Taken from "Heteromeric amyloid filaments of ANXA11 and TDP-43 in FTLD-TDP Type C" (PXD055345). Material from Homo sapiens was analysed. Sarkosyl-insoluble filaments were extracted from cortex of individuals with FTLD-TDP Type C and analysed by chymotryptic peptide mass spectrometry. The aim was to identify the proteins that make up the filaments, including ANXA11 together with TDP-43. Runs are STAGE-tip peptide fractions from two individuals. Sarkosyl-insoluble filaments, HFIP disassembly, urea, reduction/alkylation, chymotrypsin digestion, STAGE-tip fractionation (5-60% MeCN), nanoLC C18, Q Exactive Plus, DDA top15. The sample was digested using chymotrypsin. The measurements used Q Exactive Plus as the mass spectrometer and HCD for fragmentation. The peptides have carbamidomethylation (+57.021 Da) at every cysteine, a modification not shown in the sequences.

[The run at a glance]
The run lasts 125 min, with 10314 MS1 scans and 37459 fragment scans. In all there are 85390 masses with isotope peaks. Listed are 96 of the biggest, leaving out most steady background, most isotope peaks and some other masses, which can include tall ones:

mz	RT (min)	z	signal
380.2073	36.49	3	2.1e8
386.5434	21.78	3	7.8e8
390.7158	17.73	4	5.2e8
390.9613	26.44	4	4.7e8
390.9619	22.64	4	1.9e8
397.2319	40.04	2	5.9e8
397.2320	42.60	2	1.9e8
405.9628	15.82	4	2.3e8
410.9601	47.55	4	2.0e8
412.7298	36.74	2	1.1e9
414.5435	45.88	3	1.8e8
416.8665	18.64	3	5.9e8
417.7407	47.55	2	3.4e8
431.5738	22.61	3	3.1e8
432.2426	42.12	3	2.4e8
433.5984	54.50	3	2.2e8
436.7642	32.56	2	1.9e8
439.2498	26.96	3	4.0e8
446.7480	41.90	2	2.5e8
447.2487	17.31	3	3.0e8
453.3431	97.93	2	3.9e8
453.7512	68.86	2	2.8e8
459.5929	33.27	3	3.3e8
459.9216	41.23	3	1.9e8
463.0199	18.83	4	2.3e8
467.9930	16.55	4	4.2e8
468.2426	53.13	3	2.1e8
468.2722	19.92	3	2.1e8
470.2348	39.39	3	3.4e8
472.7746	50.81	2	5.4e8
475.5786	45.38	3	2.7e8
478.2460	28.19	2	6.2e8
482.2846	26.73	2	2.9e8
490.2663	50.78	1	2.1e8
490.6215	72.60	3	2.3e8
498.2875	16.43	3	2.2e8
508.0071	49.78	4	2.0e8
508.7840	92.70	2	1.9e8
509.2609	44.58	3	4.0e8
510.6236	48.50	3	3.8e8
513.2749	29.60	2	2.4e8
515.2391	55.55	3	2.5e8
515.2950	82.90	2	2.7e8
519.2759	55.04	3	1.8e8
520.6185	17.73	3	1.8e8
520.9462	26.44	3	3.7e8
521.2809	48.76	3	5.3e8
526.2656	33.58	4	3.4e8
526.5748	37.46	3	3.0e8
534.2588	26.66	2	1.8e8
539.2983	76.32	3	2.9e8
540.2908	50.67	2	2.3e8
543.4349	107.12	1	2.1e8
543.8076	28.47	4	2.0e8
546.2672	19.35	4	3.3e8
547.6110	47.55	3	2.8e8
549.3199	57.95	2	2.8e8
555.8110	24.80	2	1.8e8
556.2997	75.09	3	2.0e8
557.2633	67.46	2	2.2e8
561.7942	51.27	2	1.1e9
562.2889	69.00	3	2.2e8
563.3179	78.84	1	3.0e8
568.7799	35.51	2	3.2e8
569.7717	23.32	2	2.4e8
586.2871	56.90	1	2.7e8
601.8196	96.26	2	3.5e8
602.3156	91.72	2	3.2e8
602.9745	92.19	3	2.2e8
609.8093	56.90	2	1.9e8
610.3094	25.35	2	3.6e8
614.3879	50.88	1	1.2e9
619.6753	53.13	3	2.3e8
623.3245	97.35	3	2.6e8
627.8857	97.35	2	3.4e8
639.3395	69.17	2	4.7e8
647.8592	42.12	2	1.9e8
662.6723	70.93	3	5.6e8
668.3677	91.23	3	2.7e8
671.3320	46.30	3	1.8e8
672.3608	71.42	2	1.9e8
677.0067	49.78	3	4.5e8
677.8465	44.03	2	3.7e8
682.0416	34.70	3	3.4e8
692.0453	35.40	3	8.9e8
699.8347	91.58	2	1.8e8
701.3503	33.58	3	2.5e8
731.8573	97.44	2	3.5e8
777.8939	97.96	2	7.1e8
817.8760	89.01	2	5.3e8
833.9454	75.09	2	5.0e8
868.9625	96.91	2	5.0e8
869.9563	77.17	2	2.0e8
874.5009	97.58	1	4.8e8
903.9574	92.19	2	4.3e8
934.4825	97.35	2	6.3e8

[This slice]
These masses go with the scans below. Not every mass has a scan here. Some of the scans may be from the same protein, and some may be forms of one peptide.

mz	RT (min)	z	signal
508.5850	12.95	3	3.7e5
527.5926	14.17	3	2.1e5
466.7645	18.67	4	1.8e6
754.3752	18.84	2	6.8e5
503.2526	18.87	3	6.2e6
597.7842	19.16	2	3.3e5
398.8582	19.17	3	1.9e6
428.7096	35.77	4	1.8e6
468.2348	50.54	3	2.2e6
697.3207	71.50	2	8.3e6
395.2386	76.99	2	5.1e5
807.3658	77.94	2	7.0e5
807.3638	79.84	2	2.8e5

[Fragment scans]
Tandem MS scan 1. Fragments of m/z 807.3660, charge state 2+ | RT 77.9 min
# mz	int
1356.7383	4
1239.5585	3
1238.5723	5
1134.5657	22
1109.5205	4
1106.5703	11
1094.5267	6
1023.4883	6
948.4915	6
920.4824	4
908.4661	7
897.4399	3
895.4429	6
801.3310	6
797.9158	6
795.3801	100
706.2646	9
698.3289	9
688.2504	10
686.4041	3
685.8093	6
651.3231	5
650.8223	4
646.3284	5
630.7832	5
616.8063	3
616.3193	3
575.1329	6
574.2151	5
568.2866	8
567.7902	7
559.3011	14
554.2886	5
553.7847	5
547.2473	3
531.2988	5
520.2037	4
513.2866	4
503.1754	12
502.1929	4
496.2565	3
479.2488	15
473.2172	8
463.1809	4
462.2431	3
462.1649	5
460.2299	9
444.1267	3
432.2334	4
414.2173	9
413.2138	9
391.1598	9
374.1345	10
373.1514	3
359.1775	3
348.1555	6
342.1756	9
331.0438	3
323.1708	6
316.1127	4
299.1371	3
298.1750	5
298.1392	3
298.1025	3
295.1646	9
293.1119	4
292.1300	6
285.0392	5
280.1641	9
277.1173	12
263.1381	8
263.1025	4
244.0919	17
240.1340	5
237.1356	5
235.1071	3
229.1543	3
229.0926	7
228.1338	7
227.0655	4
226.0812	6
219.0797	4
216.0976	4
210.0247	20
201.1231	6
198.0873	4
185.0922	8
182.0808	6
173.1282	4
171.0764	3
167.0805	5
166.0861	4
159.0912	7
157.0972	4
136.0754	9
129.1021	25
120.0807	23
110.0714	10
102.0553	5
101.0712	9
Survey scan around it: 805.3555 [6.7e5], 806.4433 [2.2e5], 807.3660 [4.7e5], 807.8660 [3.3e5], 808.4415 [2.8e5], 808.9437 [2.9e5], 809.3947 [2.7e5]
Candidates, best first:
1) QDFEADIPPQHVSM: 0.99
Assignments: 101.07 a1, 102.06 Imm-E, 110.07 Imm-H, 120.08 Imm-F, 216.10 a2, 219.08 y2-H2O, 226.08 b2-H2O, 227.07 b2-NH3, 244.09 b2, 298.10 internal EAD-H2O, 316.11 internal EAD, 323.17 internal PPQ, 348.16 internal FEA, 373.15 b3-H2O, 374.13 b3-NH3, 391.16 b3, 460.23 internal PPQH, 462.24 internal PQHV, 463.18 internal DFEA, 473.22 y4, 502.19 b4-H2O, 503.18 b4-NH3, 520.20 b4, 559.30 internal PPQHV, 574.22 b5-NH3, 630.78 b11-H2O++, 646.33 internal PPQHVS, 688.25 b6-H2O, 698.33 y6, 706.26 b6, 795.38 y7, 801.33 b7-H2O, 908.47 y8, 1023.49 y9, 1094.53 y10

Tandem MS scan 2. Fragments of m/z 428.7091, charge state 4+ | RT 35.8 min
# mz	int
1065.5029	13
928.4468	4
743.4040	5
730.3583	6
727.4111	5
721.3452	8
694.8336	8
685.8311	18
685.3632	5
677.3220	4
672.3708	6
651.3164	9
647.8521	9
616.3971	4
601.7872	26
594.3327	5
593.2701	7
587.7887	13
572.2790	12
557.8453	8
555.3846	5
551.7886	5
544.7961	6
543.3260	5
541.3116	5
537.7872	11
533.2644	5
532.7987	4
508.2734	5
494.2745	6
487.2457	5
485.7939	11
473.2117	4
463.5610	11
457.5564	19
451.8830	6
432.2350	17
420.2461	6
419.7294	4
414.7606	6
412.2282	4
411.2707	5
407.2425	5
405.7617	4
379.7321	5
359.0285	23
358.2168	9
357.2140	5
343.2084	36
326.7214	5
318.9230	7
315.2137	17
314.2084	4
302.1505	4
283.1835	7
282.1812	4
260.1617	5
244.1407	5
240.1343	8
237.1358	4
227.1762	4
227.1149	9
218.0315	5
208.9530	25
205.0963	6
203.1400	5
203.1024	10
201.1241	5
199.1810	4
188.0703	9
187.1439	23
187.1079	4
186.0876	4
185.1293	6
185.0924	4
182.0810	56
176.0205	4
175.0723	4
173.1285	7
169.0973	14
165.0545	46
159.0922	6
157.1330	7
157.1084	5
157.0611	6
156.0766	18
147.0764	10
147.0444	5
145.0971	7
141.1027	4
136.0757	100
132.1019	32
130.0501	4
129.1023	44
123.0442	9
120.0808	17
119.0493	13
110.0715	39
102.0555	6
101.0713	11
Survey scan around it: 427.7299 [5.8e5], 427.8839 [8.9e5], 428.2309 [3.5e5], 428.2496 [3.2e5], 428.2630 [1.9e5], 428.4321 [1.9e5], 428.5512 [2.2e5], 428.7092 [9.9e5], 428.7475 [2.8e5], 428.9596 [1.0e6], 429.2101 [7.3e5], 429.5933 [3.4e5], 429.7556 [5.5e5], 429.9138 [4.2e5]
Candidates, best first:
1) NDRSVLENHHVSAAY: 0.99
Assignments: 102.06 Imm-E, 110.07 Imm-H, 136.08 Imm-Y, 182.08 y1, 343.21 internal RSV, 463.56 b12+++, 473.21 b4, 487.25 b13+++, 533.26 b9++, 572.28 b5, 593.27 b10-NH3++, 601.79 b10++, 651.32 b11++, 685.36 b6, 685.83 b12-H2O++, 694.83 b12++, 721.35 b13-H2O++, 730.36 b13++, 928.45 b8, 1065.50 b9

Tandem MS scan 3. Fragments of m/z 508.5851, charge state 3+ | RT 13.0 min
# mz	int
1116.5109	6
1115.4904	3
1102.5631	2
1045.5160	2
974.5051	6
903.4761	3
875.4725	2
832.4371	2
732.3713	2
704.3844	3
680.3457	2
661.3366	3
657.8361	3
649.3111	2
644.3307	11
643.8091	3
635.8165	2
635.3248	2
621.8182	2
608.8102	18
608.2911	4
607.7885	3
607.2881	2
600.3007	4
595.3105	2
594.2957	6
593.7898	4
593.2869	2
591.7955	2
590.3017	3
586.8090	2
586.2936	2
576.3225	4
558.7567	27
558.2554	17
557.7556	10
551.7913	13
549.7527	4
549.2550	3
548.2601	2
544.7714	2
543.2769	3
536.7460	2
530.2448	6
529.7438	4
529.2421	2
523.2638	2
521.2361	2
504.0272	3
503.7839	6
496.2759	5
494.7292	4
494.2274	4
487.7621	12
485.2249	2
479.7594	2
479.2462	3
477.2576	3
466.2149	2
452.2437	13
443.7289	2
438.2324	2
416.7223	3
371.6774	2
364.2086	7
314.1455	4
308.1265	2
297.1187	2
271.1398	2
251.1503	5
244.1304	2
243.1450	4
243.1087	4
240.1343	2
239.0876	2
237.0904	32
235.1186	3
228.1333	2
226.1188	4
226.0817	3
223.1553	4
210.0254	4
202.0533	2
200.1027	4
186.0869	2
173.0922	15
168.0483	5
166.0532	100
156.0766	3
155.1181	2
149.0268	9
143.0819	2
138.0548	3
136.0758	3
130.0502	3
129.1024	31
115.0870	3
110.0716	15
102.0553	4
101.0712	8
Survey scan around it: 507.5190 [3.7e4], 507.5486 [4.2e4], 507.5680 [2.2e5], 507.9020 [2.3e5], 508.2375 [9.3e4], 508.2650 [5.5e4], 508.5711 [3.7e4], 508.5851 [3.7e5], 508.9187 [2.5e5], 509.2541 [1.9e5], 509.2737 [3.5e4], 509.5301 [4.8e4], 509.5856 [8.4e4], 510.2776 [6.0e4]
Candidates, best first:
1) KNPHVQQAAQNAAM[Oxidation]: 0.99
Assignments: 101.07 Imm-Q, 102.06 y1-CH4SO, 110.07 Imm-H, 115.09 internal AA-CO, 143.08 internal AA, 166.05 y1, 173.09 y2-CH4SO, 186.09 internal NA, 200.10 internal QA, 226.12 b2-NH3, 228.13 internal VQ, 235.12 internal PH, 237.09 y2, 243.11 internal QN, 243.15 b2, 244.13 y3-CH4SO, 271.14 internal QAA, 308.13 y3, 314.15 internal AQN, 416.72 b7++, 443.73 b8-NH3++, 452.24 b8++, 477.26 b4, 479.25 b9-NH3++, 487.76 b9++, 543.28 b10-NH3++, 551.79 b10++, 576.32 b5, 590.30 internal PHVQQ, 600.30 b11-NH3++, 608.81 b11++, 635.32 b12-H2O++, 635.82 b12-NH3++, 644.33 b12++, 661.34 internal PHVQQA, 704.38 b6, 832.44 b7, 903.48 b8, 974.51 b9, 1102.56 b10

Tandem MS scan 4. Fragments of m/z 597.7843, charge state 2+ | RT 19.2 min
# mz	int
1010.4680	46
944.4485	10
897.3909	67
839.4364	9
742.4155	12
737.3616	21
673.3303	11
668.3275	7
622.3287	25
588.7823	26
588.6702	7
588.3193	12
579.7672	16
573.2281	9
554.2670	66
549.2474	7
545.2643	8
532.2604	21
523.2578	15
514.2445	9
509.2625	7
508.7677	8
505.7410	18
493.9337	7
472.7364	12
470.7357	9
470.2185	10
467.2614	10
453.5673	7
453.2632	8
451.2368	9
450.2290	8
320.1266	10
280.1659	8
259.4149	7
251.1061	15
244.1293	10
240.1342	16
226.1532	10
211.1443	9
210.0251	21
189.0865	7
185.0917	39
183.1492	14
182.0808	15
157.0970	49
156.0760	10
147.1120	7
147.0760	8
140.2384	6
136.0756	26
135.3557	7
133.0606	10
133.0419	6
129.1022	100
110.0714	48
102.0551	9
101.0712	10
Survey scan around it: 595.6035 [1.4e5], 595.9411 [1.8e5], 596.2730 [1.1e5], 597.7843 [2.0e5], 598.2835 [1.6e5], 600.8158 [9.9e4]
Candidates, best first:
1) SPLCDRKSTM: 0.99
Assignments: 133.04 Imm-C(cam), 157.10 a2, 183.15 internal PL-CO, 185.09 b2, 189.09 internal ST, 211.14 internal PL, 251.11 y2, 280.17 b3-H2O, 320.13 y3-H2O, 472.74 b8++, 505.74 y8++, 523.26 b9++, 545.26 y9-H2O++, 554.27 y9++, 573.23 b5, 588.78 parent-H2O++, 622.33 y5, 737.36 y6, 897.39 y7, 944.45 b8, 1010.47 y8

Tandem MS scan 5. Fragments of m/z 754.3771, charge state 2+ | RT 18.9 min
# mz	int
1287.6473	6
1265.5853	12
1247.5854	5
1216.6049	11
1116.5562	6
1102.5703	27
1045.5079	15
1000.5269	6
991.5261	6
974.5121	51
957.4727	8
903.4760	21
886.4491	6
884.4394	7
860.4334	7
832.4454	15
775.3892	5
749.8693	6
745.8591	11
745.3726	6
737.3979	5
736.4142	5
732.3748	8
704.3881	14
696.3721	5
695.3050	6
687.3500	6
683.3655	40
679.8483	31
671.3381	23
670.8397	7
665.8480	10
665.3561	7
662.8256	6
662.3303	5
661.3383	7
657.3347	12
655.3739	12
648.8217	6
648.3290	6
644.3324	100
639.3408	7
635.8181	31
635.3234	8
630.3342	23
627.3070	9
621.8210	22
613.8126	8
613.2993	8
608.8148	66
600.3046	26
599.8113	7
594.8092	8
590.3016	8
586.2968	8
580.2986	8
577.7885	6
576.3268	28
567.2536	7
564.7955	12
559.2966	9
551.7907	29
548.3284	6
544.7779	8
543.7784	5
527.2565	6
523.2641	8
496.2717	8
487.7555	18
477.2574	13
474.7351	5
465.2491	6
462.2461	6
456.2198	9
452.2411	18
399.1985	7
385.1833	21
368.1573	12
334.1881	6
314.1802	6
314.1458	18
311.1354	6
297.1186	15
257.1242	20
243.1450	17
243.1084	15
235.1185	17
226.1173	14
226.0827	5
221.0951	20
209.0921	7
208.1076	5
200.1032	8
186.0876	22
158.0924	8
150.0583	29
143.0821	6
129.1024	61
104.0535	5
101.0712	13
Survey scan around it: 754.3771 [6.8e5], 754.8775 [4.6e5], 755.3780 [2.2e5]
Compared with scan 3, the neutral mass is about 15.99 Da lighter. Recurring here: scan 3's b8, b8++, b9, b9++, b10, b10++, b11++ and b12++. Shifted by that mass: that scan's y1 to 150.06, y2 to 221.10.
Candidates, best first:
1) KNPHVQQAAQNAAM: 0.99
Assignments: 101.07 Imm-Q, 104.05 Imm-M, 143.08 internal AA, 150.06 y1, 158.09 internal NA-CO, 186.09 internal NA, 200.10 internal QA, 221.10 y2, 226.12 b2-NH3, 235.12 internal PH, 243.11 internal QN, 243.15 b2, 257.12 internal QQ, 314.15 internal AQN, 334.19 internal PHV, 385.18 internal AAQN, 399.20 internal QQAA, 452.24 b8++, 462.25 internal PHVQ, 477.26 b4, 487.76 b9++, 548.33 a5, 551.79 b10++, 559.30 b5-NH3, 576.33 b5, 590.30 internal PHVQQ, 599.81 b11-H2O++, 600.30 b11-NH3++, 608.81 b11++, 635.32 b12-H2O++, 635.82 b12-NH3++, 644.33 b12++, 661.34 internal PHVQQA, 670.84 b13-H2O++, 671.34 b13-NH3++, 679.85 b13++, 687.35 b6-NH3, 704.39 b6, 745.37 parent-H2O++, 745.86 parent-NH3++, 832.45 b7, 886.45 b8-NH3, 903.48 b8, 957.47 b9-NH3, 974.51 b9, 1102.57 b10, 1216.60 b11, 1265.59 y12, 1287.65 b12

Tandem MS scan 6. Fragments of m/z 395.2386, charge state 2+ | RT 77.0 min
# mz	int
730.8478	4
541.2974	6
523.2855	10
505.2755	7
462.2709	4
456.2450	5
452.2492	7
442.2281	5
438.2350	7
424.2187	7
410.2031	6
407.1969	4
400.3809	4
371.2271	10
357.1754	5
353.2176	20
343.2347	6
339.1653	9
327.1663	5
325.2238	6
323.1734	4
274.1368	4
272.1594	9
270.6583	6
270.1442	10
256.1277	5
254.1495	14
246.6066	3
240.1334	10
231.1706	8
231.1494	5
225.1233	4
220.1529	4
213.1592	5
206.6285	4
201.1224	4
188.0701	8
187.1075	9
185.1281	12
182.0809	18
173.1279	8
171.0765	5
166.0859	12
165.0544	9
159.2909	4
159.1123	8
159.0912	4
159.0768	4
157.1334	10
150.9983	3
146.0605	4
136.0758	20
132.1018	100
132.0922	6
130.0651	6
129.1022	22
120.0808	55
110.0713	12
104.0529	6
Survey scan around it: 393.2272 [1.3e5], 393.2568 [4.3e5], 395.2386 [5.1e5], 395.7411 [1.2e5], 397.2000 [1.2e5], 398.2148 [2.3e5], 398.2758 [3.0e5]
Candidates, best first: unidentified

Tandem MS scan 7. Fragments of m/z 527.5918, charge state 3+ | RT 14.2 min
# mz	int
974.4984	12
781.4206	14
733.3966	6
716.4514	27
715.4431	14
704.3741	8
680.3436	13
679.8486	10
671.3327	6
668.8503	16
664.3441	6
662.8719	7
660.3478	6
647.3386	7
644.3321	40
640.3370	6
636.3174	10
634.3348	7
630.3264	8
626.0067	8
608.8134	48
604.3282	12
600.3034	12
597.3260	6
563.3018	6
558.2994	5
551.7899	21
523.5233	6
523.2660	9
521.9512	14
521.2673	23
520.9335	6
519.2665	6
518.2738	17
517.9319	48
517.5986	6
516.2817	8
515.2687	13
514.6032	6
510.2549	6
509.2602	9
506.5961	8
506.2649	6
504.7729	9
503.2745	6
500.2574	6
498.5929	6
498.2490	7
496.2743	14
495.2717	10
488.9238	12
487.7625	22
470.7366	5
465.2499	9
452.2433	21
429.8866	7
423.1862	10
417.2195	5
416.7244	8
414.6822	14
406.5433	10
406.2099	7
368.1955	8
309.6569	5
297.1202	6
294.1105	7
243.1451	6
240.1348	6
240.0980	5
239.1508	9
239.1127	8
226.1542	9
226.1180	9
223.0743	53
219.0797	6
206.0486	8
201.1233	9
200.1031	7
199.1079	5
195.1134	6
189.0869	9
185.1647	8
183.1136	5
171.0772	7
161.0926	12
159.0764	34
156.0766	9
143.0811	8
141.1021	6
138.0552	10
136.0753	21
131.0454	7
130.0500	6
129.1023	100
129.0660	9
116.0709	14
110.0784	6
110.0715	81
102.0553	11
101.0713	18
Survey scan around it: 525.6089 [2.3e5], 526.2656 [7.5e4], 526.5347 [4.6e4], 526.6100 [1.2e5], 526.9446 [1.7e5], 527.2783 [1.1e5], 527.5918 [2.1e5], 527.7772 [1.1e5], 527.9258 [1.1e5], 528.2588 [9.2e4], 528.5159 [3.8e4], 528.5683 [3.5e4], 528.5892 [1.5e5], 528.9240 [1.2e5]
Against scan 3, the neutral mass is about 57.02 Da heavier. The peaks in common include scan 3's b2, b6, b7++, b8++, b9++, b10++, b11++ and b12++. Shifted by that mass: scan 3's y1 to 223.07 (y2 here), y2 to 294.11 (y3 here).
Candidates, best first:
1) KNPHVQQAAQNAAM[Oxidation]G: 0.99
Assignments: 101.07 Imm-Q, 110.07 Imm-H, 159.08 y2-CH4SO, 223.07 y2, 226.12 b2-NH3, 243.15 b2, 294.11 y3, 416.72 b7++, 452.24 b8++, 487.76 b9++, 551.79 b10++, 600.30 b11-NH3++, 608.81 b11++, 644.33 b12++, 671.33 b13-NH3++, 679.85 b13++, 704.37 b6

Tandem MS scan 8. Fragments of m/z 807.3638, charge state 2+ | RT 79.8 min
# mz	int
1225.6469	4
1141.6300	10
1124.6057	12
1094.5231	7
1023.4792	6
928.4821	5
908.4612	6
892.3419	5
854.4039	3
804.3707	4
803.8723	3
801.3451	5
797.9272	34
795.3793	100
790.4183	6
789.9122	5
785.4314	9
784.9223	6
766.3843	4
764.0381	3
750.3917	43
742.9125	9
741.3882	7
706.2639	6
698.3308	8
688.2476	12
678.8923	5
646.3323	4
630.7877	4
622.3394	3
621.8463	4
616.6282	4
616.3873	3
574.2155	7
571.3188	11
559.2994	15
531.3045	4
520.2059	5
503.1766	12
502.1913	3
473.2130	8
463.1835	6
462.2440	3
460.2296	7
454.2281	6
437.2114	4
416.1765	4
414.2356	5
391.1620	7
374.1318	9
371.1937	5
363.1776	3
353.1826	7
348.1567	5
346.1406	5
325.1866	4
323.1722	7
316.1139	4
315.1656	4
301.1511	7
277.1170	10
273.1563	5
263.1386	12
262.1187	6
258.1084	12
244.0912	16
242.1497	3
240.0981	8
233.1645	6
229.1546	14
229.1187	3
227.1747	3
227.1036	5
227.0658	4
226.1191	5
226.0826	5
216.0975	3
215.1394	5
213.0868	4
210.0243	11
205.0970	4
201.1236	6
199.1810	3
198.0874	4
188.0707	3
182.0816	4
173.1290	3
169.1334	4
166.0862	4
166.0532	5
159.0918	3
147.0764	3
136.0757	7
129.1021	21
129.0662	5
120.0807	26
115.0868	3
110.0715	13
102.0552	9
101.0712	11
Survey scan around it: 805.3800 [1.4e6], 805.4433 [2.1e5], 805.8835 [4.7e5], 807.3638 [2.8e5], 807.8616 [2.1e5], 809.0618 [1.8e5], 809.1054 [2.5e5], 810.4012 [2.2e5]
The same precursor as scan 1, but 2 min later. The peaks in common include that scan's b4, b6, y4, y6, y7, y8, y9 and y10.
Candidates, best first:
1) QDFEADIPPQHVSM: 0.99
Assignments: 101.07 a1, 102.06 Imm-E, 110.07 Imm-H, 120.08 Imm-F, 216.10 a2, 226.08 b2-H2O, 227.07 b2-NH3, 244.09 b2, 316.11 internal EAD, 323.17 internal PPQ, 363.18 internal PQH, 374.13 b3-NH3, 391.16 b3, 460.23 internal PPQH, 462.24 internal PQHV, 463.18 internal DFEA, 473.21 y4, 502.19 b4-H2O, 503.18 b4-NH3, 520.21 b4, 559.30 internal PPQHV, 574.22 b5-NH3, 630.79 b11-H2O++, 688.25 b6-H2O, 698.33 y6, 706.26 b6, 795.38 y7, 801.35 b7-H2O, 908.46 y8, 1023.48 y9, 1094.52 y10

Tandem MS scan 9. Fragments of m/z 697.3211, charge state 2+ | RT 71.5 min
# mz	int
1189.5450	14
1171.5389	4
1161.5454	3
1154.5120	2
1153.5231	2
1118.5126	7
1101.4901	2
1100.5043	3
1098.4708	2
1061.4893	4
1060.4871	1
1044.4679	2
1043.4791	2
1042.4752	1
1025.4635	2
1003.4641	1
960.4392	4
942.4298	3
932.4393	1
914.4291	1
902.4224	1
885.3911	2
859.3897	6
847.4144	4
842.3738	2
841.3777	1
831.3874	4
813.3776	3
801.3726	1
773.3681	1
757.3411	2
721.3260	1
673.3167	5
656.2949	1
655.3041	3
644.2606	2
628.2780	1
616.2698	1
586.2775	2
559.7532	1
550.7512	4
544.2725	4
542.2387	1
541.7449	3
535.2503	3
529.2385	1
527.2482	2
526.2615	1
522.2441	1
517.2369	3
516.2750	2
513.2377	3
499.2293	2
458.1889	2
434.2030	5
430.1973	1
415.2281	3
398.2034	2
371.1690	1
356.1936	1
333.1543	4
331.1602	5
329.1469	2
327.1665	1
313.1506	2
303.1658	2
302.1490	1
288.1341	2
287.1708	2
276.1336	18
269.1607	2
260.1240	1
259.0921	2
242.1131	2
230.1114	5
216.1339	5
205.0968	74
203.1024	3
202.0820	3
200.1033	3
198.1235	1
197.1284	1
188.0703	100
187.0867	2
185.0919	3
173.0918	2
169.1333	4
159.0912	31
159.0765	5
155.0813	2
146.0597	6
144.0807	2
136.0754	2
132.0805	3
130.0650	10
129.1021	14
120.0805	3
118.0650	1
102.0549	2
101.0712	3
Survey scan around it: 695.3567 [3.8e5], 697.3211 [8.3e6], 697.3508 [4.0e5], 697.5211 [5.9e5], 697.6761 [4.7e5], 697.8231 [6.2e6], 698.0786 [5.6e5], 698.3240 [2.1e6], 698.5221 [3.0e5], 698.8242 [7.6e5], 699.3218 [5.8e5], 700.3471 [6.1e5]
Candidates, best first:
1) SKAQEEWTTGAW: 0.95
Assignments: 101.07 Imm-Q, 102.05 Imm-E, 159.08 internal TG, 159.09 Imm-W, 185.09 internal TT-H2O, 187.09 y1-H2O, 198.12 b2-H2O, 200.10 internal AQ, 203.10 internal TT, 205.10 y1, 216.13 b2, 230.11 internal TGA, 242.11 internal TTG-H2O, 259.09 internal EE, 260.12 internal TTG, 269.16 b3-H2O, 276.13 y2, 287.17 b3, 288.13 internal WT, 329.15 internal AQE, 331.16 internal TTGA, 333.15 y3, 398.20 b4-NH3, 415.23 b4, 430.20 b7++, 434.20 y4, 458.19 internal AQEE, 516.28 a5, 517.24 y5-H2O, 522.24 b9-H2O++, 526.26 b5-H2O, 527.25 b5-NH3, 535.25 y5, 544.27 b5, 550.75 b10-H2O++, 559.75 b10++, 586.28 b11-H2O++, 655.30 b6-H2O, 656.29 b6-NH3, 673.32 b6, 721.33 y6, 841.38 b7-H2O, 842.37 b7-NH3, 859.39 b7, 932.44 a8, 942.43 b8-H2O, 960.44 b8, 1043.48 b9-H2O, 1044.47 b9-NH3, 1061.49 b9, 1100.50 b10-H2O, 1101.49 b10-NH3, 1118.51 b10, 1161.55 a11, 1171.54 b11-H2O, 1189.55 b11

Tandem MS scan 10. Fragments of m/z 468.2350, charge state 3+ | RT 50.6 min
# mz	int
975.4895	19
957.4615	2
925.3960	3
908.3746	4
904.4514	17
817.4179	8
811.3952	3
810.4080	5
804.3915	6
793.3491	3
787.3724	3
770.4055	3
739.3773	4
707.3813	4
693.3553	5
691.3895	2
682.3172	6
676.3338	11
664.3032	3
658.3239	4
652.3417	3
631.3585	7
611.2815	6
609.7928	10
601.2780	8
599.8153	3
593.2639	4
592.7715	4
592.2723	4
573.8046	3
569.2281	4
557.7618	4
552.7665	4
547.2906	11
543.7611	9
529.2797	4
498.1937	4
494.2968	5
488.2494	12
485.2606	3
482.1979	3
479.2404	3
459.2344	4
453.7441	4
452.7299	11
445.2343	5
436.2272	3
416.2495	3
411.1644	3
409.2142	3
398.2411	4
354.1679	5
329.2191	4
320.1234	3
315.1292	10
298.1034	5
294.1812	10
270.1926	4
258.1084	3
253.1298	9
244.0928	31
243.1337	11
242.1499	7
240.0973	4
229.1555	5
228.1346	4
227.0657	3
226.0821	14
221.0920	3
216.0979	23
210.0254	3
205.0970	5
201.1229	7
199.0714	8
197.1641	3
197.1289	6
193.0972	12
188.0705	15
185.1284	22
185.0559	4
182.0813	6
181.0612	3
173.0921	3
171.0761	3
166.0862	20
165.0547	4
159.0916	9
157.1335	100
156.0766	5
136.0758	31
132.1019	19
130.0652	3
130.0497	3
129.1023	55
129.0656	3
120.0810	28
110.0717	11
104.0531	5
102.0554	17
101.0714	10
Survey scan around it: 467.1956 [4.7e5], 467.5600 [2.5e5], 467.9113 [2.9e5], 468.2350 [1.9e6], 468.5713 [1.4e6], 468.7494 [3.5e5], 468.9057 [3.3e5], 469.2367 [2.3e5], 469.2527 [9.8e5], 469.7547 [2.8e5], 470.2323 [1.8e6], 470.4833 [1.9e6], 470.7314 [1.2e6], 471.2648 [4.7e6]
Candidates, best first:
1) ALNEASGEHSLKF: 0.99
Assignments: 102.06 Imm-E, 110.07 Imm-H, 120.08 Imm-F, 157.13 a2, 166.09 y1, 185.13 b2, 216.10 internal ASG, 294.18 y2, 315.13 internal NEA, 329.22 internal SLK, 409.21 y7++, 411.16 internal SGEH, 452.73 y8++, 479.24 y9-H2O++, 488.25 y9++, 494.30 y4, 543.76 y10-H2O++, 552.77 y10++, 601.28 y11-NH3++, 609.79 y11++, 631.36 y5, 817.42 y7, 904.45 y8, 975.49 y9

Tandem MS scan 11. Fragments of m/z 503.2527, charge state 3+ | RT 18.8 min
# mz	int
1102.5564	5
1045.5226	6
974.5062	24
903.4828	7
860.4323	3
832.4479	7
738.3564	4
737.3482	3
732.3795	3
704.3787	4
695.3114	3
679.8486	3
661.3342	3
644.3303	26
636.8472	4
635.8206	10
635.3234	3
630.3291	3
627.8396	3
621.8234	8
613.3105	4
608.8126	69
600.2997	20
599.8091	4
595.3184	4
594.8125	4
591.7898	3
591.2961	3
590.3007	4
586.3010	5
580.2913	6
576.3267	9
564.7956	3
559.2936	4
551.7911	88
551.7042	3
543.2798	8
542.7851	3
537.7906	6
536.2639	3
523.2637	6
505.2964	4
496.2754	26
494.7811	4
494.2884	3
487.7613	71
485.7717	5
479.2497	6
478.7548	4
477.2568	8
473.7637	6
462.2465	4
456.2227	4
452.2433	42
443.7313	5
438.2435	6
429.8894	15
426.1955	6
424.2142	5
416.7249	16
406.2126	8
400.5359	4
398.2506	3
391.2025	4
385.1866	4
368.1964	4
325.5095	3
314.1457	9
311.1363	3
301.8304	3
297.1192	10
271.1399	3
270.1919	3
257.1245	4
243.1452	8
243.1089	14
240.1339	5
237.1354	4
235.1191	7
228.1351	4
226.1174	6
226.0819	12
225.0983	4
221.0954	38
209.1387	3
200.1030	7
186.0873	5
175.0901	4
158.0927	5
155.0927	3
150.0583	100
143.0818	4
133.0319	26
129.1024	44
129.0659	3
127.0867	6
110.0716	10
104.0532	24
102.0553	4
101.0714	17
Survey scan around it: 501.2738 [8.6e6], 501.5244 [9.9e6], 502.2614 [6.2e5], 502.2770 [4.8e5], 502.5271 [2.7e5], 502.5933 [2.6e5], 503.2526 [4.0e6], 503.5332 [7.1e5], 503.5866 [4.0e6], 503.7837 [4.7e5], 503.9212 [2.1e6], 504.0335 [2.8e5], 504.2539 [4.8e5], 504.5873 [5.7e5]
The same neutral mass as scan 5, in a different charge state and at about the same time. The peaks in common include that scan's b8++, b9++, b10++, b11++, b12++, b13++, y1 and y2.
Candidates, best first:
1) KNPHVQQAAQNAAM: 0.99
Assignments: 101.07 Imm-Q, 104.05 Imm-M, 110.07 Imm-H, 143.08 internal AA, 150.06 y1, 158.09 internal NA-CO, 186.09 internal NA, 200.10 internal QA, 209.14 internal HV-CO, 221.10 y2, 226.12 b2-NH3, 228.14 internal VQ, 235.12 internal PH, 237.14 internal HV, 243.11 internal QN, 243.15 b2, 257.12 internal QQ, 271.14 internal QAA, 314.15 internal AQN, 416.72 b7++, 443.73 b8-NH3++, 452.24 b8++, 462.25 internal PHVQ, 477.26 b4, 478.75 b9-H2O++, 479.25 b9-NH3++, 487.76 b9++, 542.79 b10-H2O++, 543.28 b10-NH3++, 551.79 b10++, 559.29 b5-NH3, 576.33 b5, 590.30 internal PHVQQ, 599.81 b11-H2O++, 600.30 b11-NH3++, 608.81 b11++, 635.32 b12-H2O++, 635.82 b12-NH3++, 644.33 b12++, 679.85 b13++, 704.38 b6, 832.45 b7, 903.48 b8

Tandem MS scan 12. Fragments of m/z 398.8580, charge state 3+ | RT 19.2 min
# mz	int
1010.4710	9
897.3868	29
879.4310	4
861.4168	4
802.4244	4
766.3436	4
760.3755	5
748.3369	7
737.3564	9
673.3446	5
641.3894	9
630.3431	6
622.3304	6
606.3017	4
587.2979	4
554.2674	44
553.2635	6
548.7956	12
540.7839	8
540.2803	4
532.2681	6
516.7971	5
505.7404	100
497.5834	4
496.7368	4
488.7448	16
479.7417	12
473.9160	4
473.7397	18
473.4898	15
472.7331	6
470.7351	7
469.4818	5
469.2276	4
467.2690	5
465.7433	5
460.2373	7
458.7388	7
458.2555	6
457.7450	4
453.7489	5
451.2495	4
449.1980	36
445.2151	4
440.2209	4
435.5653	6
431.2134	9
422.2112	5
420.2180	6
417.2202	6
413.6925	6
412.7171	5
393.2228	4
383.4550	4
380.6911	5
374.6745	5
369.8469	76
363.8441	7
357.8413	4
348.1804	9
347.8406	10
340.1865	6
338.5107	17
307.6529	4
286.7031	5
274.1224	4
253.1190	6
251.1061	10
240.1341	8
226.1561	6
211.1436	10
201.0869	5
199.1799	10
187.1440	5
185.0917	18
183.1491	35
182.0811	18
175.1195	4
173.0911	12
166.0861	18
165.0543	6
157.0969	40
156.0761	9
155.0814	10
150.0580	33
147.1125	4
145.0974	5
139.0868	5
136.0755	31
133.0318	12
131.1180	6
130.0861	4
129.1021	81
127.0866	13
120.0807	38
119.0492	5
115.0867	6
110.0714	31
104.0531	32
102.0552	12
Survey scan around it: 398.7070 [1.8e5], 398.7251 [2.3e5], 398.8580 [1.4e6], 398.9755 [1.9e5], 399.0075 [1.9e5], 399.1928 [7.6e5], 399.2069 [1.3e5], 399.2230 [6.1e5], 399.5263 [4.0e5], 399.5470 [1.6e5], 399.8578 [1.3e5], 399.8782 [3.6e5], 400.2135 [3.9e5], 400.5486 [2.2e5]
The same neutral mass as scan 4, at another charge and at about the same time. The peaks in common include that scan's b8++, y2, y5, y6, y7, y8, y8++ and y9++.
Candidates, best first:
1) SPLCDRKSTM: 0.99
Assignments: 104.05 Imm-M, 150.06 y1, 157.10 a2, 185.09 b2, 251.11 y2, 369.85 y9+++, 449.20 y7++, 472.73 b8++, 496.74 y8-H2O++, 505.74 y8++, 554.27 y9++, 622.33 y5, 737.36 y6, 897.39 y7, 1010.47 y8

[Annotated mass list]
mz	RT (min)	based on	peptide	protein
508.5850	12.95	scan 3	KNPHVQQAAQNAAM[Oxidation]	SCAMP5
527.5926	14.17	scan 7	KNPHVQQAAQNAAM[Oxidation]G	SCAMP5
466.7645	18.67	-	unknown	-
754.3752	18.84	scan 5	KNPHVQQAAQNAAM	SCAMP5
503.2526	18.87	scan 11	KNPHVQQAAQNAAM	SCAMP5
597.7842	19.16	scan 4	SPLCDRKSTM	PDE1A (or a close relative)
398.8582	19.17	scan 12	SPLCDRKSTM	PDE1A (or a close relative)
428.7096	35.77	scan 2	NDRSVLENHHVSAAY	PDE1A
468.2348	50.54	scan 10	ALNEASGEHSLKF	PDE1A
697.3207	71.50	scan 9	SKAQEEWTTGAW	SCAMP5
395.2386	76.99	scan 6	unknown	-
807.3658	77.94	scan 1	QDFEADIPPQHVSM	SCAMP5
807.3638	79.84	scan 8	QDFEADIPPQHVSM	SCAMP5

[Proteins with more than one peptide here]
- Scans 1, 3, 5, 7, 8, 9 and 11: 4 peptides of Secretory carrier-associated membrane protein 5 (SCAMP5, Q8TAC9). These scans cover residues 23-36 and 184-210 of its 235 residues.
- Scans 2, 4, 10 and 12: 3 peptides of Dual specificity calcium/calmodulin-dependent 3',5'-cyclic nucleotide phosphodiesterase 1A (PDE1A, P54750). These scans cover residues 166-178, 283-297 and 403-412 of its 535 residues. 1 of the peptides could also come from a close relative.